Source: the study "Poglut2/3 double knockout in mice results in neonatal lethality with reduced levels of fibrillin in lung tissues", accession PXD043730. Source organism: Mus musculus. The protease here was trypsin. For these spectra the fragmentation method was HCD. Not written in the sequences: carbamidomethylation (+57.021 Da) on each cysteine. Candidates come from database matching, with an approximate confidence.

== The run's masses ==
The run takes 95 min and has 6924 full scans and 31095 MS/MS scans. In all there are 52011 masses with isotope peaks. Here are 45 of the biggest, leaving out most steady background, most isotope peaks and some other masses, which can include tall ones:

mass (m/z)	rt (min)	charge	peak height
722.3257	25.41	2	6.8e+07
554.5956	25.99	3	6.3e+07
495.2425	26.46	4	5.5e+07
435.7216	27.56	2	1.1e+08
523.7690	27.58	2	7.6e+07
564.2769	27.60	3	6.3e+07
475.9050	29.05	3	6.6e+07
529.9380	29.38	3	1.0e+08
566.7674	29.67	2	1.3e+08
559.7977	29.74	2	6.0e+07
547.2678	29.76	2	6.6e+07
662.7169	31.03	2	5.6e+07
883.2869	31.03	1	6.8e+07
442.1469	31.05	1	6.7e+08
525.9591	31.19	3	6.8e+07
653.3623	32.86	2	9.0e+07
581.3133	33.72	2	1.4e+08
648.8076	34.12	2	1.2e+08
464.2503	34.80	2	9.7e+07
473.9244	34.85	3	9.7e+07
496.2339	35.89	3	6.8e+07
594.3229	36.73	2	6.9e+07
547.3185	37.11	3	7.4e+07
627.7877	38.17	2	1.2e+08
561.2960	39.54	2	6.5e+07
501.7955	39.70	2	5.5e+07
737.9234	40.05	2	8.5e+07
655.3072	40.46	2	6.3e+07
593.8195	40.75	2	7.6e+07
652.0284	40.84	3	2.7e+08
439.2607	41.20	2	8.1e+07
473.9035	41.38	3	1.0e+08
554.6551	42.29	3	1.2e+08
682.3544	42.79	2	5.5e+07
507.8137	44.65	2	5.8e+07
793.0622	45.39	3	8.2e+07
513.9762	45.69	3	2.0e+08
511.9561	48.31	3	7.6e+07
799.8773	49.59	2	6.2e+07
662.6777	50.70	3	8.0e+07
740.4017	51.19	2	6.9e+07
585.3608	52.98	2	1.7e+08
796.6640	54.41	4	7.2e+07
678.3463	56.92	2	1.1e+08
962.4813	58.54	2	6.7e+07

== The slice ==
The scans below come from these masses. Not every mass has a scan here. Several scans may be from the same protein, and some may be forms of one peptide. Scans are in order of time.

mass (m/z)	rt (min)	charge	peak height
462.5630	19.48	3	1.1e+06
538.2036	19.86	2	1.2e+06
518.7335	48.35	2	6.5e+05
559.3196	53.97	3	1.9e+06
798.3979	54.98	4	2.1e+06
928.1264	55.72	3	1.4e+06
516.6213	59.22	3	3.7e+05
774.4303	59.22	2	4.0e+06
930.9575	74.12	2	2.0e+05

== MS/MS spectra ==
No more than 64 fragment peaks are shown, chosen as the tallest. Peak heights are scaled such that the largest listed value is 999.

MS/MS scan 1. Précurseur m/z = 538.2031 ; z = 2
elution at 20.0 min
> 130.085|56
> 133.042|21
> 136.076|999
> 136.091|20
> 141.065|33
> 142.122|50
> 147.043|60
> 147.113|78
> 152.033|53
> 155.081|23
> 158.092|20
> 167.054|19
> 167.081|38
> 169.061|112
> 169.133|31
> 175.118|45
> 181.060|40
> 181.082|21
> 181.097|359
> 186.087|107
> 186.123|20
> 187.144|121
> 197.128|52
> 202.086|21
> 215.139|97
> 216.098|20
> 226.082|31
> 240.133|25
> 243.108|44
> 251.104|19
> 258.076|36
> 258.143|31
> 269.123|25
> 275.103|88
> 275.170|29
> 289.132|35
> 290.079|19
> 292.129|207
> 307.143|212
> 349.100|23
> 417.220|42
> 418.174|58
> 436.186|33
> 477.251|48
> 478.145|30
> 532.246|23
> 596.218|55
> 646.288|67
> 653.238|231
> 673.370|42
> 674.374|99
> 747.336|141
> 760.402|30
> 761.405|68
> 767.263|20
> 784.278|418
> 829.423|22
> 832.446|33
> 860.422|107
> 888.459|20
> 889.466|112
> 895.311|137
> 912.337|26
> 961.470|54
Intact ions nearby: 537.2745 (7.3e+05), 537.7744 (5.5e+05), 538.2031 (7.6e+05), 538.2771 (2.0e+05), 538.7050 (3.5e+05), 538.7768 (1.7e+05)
Candidates:
* YQMGCECK (99%)
Peak identities: 130.085 = y1-17; 133.042 = immonium C(cam); 136.076 = immonium Y; 147.113 = y1; 275.103 = b2-17; 289.132 = y2-18; 290.079 = int CE; 292.129 = b2; 307.143 = y2; 349.100 = int MGC; 418.174 = y3-18; 436.186 = y3; 478.145 = int MGCE; 596.218 = y4; 653.238 = y5; 784.278 = y6; 895.311 = y7-17; 912.337 = y7
Probably mixed in: GQGASPVAMQK (2+), giving 186.087 = b2; 243.108 = b3; 275.170 = y2; 477.251 = y4; 673.370 = y6; 760.402 = y7; 888.459 = y9

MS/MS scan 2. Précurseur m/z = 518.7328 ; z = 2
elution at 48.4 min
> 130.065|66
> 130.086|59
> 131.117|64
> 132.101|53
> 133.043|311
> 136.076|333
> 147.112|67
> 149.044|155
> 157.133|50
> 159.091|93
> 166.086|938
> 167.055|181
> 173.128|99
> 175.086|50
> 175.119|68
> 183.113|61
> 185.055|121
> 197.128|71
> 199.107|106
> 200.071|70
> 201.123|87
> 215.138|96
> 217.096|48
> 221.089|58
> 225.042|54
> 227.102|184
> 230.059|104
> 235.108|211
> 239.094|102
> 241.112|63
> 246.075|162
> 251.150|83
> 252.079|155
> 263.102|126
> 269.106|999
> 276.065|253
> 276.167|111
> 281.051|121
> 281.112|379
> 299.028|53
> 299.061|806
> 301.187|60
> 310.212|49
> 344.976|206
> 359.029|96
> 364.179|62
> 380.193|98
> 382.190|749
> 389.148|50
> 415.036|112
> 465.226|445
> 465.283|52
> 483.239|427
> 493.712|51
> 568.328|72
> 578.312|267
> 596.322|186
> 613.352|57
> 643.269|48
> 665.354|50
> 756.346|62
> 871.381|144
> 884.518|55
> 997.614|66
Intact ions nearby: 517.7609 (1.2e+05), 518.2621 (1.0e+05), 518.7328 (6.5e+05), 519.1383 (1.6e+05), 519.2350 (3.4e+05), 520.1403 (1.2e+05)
Candidates:
* MHITLCDF (99%)
Peak identities: 133.043 = immonium C(cam); 166.086 = y1; 197.128 = int IT-18; 215.138 = int IT; 241.112 = a2; 251.150 = int HI; 263.102 = y2-18; 269.106 = b2; 276.065 = int CD; 281.112 = y2; 364.179 = b3-18; 382.190 = b3; 389.148 = int LCD; 465.226 = b4-18; 465.283 = int HITL; 483.239 = b4; 568.328 = a5; 578.312 = b5-18; 596.322 = b5; 756.346 = b6; 871.381 = b7

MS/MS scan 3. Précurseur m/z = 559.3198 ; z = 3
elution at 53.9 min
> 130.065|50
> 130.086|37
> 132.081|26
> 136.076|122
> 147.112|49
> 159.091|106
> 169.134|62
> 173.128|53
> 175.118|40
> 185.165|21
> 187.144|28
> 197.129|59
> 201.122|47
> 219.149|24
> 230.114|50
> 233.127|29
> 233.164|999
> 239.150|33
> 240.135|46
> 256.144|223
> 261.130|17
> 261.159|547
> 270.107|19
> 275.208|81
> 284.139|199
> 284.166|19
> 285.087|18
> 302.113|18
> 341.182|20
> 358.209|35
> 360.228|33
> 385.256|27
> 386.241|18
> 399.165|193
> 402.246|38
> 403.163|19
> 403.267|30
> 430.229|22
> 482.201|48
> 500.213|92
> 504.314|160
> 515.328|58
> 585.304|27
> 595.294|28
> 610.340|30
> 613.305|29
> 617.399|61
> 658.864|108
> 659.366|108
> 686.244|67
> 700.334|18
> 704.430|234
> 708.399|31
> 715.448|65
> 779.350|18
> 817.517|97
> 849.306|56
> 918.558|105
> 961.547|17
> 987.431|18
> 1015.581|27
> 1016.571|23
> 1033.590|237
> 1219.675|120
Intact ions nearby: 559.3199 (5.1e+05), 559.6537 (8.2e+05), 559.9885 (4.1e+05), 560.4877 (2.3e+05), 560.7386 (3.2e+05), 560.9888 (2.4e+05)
Candidates:
* FIVPWDTLSITQKK (99%)
Peak identities: 130.086 = y1-17; 147.112 = y1; 159.091 = immonium W; 169.134 = int VP-28; 173.128 = int LS-28; 197.129 = int VP; 201.122 = int LS; 230.114 = int TQ; 233.164 = a2; 256.144 = int PW-28; 261.159 = b2; 275.208 = y2; 284.139 = int PW; 302.113 = int WD; 358.209 = int TQK; 360.228 = b3; 385.256 = y3-18; 386.241 = y3-17; 399.165 = int PWD; 403.163 = int WDT; 403.267 = y3; 430.229 = int SITQ; 500.213 = int PWDT; 504.314 = y4; 610.340 = y10^2+; 617.399 = y5; 658.864 = y11^2+; 659.366 = y11^2+ iso1; 700.334 = int PWDTLS; 704.430 = y6; 708.399 = y12^2+; 817.517 = y7; 918.558 = y8; 1015.581 = y9-18; 1016.571 = y9-17; 1033.590 = y9; 1219.675 = y10

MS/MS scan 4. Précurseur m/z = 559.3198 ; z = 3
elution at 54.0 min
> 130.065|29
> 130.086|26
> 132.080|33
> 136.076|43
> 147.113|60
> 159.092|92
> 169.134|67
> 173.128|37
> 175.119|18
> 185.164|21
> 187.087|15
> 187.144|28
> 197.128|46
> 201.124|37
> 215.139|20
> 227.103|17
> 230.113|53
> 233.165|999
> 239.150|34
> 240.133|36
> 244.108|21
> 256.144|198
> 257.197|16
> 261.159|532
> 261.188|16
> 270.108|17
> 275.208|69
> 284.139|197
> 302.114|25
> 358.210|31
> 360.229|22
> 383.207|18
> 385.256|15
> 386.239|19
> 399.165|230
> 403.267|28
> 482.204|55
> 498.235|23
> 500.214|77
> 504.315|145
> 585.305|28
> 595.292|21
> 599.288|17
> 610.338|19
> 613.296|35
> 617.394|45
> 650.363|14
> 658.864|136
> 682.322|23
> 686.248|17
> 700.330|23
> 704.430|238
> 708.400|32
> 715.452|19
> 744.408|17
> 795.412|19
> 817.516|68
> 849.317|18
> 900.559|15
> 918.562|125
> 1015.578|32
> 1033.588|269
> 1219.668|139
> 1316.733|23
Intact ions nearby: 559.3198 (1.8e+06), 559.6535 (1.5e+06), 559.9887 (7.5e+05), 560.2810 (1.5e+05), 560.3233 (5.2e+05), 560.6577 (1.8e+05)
Same precursor as scan 3 and at about the same time. Recurring here: scan 3's y6, y7, y8, y9, y10, y10^2+, y11^2+ and y12^2+.
Candidates:
* FIVPWDTLSITQKK (99%)
Peak identities: 130.086 = y1-17; 147.113 = y1; 159.092 = immonium W; 169.134 = int VP-28; 173.128 = int LS-28; 187.144 = int TL-28; 197.128 = int VP; 201.124 = int LS; 215.139 = int TL; 230.113 = int TQ; 233.165 = a2; 256.144 = int PW-28; 257.197 = y2-18; 261.159 = b2; 275.208 = y2; 284.139 = int PW; 302.114 = int WD; 358.210 = int TQK; 360.229 = b3; 383.207 = int VPW; 385.256 = y3-18; 386.239 = y3-17; 399.165 = int PWD; 403.267 = y3; 498.235 = int VPWD; 500.214 = int PWDT; 504.315 = y4; 610.338 = y10^2+; 613.296 = int PWDTL; 617.394 = y5; 658.864 = y11^2+; 700.330 = int PWDTLS; 704.430 = y6; 708.400 = y12^2+; 817.516 = y7; 900.559 = y8-18; 918.562 = y8; 1015.578 = y9-18; 1033.588 = y9; 1219.668 = y10; 1316.733 = y11

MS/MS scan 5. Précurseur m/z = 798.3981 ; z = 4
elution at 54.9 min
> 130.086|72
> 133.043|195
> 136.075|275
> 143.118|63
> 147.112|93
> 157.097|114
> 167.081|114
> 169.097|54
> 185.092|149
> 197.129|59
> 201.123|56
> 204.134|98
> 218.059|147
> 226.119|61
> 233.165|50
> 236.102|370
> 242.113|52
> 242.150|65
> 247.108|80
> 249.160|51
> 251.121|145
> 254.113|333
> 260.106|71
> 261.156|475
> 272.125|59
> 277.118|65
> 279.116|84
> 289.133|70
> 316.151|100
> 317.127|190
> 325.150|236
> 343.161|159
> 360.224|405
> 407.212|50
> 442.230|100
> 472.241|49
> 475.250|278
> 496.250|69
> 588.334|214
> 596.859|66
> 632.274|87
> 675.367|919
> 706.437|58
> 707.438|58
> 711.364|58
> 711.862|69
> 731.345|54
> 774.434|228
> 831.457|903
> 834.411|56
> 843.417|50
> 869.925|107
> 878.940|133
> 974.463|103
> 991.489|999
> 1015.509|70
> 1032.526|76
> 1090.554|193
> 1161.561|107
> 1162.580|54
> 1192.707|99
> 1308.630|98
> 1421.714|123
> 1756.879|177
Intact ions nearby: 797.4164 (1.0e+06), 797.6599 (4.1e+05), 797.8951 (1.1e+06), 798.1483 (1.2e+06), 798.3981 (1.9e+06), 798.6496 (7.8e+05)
Candidates:
* MFKGPDKDIEFIYTAPSSAVCGVSLDVGGK with an M+2 precursor (99%)
Peak identities: 130.086 = y1-17; 133.043 = immonium C(cam); 136.075 = immonium Y; 147.112 = y1; 157.097 = int GV; 167.081 = int PS-18; 169.097 = int AP; 185.092 = int PS; 201.123 = int SL; 204.134 = y2; 218.059 = int CG; 251.121 = a2; 254.113 = int PSS-18; 260.106 = int VC; 261.156 = y3; 272.125 = int PSS; 277.118 = int EF; 279.116 = b2; 316.151 = int SLD; 317.127 = int VCG; 343.161 = int APSS; 360.224 = y4; 407.212 = b3; 442.230 = int PSSAV; 472.241 = int DKDI; 475.250 = y5; 496.250 = y10^2+; 588.334 = y6; 675.367 = y7; 711.364 = b12^2+; 711.862 = b12^2+ iso1; 774.434 = y8; 831.457 = y9; 834.411 = b14-18^2+; 843.417 = b14^2+; 869.925 = b15-18^2+; 878.940 = b15^2+; 974.463 = y10-17; 991.489 = y10; 1032.526 = b9; 1090.554 = y11; 1161.561 = b10; 1308.630 = b11; 1421.714 = b12

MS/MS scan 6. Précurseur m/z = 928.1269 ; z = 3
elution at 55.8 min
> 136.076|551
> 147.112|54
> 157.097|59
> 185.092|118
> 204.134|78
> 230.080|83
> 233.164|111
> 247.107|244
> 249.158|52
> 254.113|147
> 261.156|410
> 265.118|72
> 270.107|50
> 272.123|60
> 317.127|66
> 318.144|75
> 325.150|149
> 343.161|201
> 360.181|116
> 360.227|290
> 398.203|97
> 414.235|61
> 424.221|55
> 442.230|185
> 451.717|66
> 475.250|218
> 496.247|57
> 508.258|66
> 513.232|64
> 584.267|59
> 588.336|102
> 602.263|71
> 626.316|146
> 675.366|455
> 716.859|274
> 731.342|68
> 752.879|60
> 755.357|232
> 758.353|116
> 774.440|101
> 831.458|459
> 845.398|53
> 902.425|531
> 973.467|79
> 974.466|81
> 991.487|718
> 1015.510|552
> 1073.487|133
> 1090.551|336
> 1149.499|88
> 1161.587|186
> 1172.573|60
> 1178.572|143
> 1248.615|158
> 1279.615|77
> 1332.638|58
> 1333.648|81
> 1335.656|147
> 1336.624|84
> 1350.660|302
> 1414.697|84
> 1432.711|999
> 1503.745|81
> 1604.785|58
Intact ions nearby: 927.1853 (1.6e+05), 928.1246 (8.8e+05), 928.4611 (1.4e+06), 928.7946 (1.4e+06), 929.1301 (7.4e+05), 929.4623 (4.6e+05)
Candidates:
* GPDKDIEFIYTAPSSAVCGVSLDVGGK (99%)
Peak identities: 136.076 = immonium Y; 147.112 = y1; 157.097 = int GV; 185.092 = int PS; 204.134 = y2; 247.107 = int YT-18; 254.113 = int PSS-18; 261.156 = y3; 265.118 = int YT; 270.107 = b3; 272.123 = int PSS; 317.127 = int VCG; 343.161 = int APSS; 360.227 = y4; 398.203 = b4; 424.221 = int FIY; 442.230 = int PSSAV; 451.717 = b8^2+; 475.250 = y5; 496.247 = y10^2+; 508.258 = b9^2+; 513.232 = b5; 588.336 = y6; 602.263 = int PSSAVC; 626.316 = b6; 675.366 = y7; 716.859 = y15^2+; 755.357 = b7; 774.440 = y8; 831.458 = y9; 902.425 = b8; 973.467 = y10-18; 974.466 = y10-17; 991.487 = y10; 1015.510 = b9; 1090.551 = y11; 1161.587 = y12; 1178.572 = b10; 1248.615 = y13; 1279.615 = b11; 1332.638 = b12-18; 1333.648 = b12-18 iso1; 1335.656 = y14; 1350.660 = b12; 1414.697 = y15-18; 1432.711 = y15; 1503.745 = y16; 1604.785 = y17

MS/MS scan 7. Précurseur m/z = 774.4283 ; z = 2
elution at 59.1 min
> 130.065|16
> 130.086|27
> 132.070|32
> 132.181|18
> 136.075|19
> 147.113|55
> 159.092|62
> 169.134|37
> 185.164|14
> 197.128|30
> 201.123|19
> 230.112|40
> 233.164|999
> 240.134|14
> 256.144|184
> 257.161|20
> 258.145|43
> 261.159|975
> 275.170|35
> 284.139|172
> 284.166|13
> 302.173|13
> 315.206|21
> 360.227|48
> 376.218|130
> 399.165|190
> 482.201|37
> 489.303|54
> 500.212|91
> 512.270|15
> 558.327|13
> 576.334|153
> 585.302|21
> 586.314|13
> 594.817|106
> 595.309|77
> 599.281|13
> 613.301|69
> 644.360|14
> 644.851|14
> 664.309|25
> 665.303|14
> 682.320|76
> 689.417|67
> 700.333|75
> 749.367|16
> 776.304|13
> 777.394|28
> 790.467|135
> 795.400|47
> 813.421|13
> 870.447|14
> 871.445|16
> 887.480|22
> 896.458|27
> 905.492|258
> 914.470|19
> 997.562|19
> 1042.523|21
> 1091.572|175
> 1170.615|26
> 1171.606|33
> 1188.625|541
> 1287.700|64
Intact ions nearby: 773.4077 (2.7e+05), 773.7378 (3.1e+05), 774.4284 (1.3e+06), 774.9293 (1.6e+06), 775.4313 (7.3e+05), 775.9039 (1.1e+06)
Compared with scan 3, the neutral mass is about 128.10 Da lighter. Shared peaks include that scan's b2, b3 and y1. Shifted by that mass: scan 3's y3 to 275.170 (y2 here), y4 to 376.218 (y3 here), y5 to 489.303 (y4 here), y6 to 576.334 (y5 here), y7 to 689.417 (y6 here).
Candidates:
* FIVPWDTLSITQK (99%)
Peak identities: 130.086 = y1-17; 147.113 = y1; 159.092 = immonium W; 169.134 = int VP-28; 197.128 = int VP; 201.123 = int LS; 230.112 = int TQ; 233.164 = a2; 256.144 = int PW-28; 257.161 = y2-18; 258.145 = y2-17; 261.159 = b2; 275.170 = y2; 284.139 = int PW; 302.173 = int TLS; 360.227 = b3; 376.218 = y3; 399.165 = int PWD; 489.303 = y4; 500.212 = int PWDT; 558.327 = y5-18; 576.334 = y5; 594.817 = y10^2+; 613.301 = int PWDTL; 689.417 = y6; 700.333 = int PWDTLS; 790.467 = y7; 887.480 = y8-18; 905.492 = y8; 1091.572 = y9; 1170.615 = y10-18; 1171.606 = y10-17; 1188.625 = y10; 1287.700 = y11

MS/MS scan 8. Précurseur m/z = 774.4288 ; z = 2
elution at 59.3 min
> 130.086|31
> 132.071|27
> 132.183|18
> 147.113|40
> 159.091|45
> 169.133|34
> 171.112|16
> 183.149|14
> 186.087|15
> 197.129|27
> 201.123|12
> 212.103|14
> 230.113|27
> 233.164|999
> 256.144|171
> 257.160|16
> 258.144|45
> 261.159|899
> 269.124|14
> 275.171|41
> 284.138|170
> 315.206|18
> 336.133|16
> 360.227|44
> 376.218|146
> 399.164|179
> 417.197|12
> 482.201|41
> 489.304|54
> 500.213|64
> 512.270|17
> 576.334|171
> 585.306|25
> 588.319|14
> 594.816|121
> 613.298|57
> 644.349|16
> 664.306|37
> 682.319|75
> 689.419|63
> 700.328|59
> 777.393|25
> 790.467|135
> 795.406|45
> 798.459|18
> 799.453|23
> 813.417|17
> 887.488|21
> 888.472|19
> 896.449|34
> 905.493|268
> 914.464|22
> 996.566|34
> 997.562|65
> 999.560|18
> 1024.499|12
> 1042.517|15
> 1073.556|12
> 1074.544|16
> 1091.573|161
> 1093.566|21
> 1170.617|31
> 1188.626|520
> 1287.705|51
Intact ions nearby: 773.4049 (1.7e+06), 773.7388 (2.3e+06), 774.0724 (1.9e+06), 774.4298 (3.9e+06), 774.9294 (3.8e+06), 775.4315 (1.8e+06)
Same precursor as scan 7 and at about the same time. Shared peaks include scan 7's y5, y6, y7, y8, y9, y10, y10^2+ and y11.
Candidates:
* FIVPWDTLSITQK (99%)
Peak identities: 130.086 = y1-17; 147.113 = y1; 159.091 = immonium W; 169.133 = int VP-28; 197.129 = int VP; 201.123 = int LS; 212.103 = int TQ-18; 230.113 = int TQ; 233.164 = a2; 256.144 = int PW-28; 257.160 = y2-18; 258.144 = y2-17; 261.159 = b2; 275.171 = y2; 284.138 = int PW; 360.227 = b3; 376.218 = y3; 399.164 = int PWD; 417.197 = int DTLS; 489.304 = y4; 500.213 = int PWDT; 576.334 = y5; 594.816 = y10^2+; 613.298 = int PWDTL; 644.349 = y11^2+; 689.419 = y6; 700.328 = int PWDTLS; 790.467 = y7; 887.488 = y8-18; 888.472 = y8-17; 905.493 = y8; 1073.556 = y9-18; 1074.544 = y9-17; 1091.573 = y9; 1170.617 = y10-18; 1188.626 = y10; 1287.705 = y11

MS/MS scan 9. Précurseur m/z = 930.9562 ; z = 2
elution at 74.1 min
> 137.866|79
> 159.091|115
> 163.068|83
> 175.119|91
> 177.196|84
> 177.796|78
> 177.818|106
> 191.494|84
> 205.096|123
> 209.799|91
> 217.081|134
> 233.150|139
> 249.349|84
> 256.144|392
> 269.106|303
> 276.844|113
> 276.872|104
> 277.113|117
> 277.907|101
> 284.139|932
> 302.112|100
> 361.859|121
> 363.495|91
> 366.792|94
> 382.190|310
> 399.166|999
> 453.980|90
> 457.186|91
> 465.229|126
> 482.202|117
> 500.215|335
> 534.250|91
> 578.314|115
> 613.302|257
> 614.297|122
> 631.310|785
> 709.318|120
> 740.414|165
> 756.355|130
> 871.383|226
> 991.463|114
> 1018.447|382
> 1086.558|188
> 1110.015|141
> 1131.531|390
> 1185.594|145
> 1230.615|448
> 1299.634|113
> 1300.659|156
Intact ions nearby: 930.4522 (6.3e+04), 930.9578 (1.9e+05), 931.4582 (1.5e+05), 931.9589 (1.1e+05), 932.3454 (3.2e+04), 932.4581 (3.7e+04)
Against scan 2, this peptide measures about 824.45 Da heavier. The peaks in common include scan 2's b2, b3, b6 and b7.
Candidates:
* MHITLCDFIVPWDTL (99%)
Peak identities: 159.091 = immonium W; 233.150 = y2; 269.106 = b2; 382.190 = b3; 399.166 = int PWD; 465.229 = b4-18; 500.215 = int PWDT; 534.250 = y4; 578.314 = b5-18; 613.302 = y5-18; 631.310 = y5; 756.355 = b6; 871.383 = b7; 1018.447 = b8; 1131.531 = b9; 1230.615 = b10

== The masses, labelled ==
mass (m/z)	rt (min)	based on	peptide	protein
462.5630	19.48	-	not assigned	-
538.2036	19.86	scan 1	YQMGCECK	Timp2
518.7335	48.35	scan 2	MHITLCDF	Timp2
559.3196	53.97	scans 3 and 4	FIVPWDTLSITQKK	Timp2
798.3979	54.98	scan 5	MFKGPDKDIEFIYTAPSSAVCGVSLDVGGK with an M+2 precursor	Timp2
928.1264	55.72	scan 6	GPDKDIEFIYTAPSSAVCGVSLDVGGK	Timp2
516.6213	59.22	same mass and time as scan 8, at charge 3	FIVPWDTLSITQK	Timp2
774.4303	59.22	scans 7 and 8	FIVPWDTLSITQK	Timp2
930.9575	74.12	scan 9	MHITLCDFIVPWDTL	Timp2

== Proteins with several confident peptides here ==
- Scans 1, 2, 3, 4, 5, 6, 7, 8 and 9: 7 peptides of Metalloproteinase inhibitor 2 (Timp2, P25785). These scans cover residues 78-107, 122-142 and 148-155 of its 220 residues.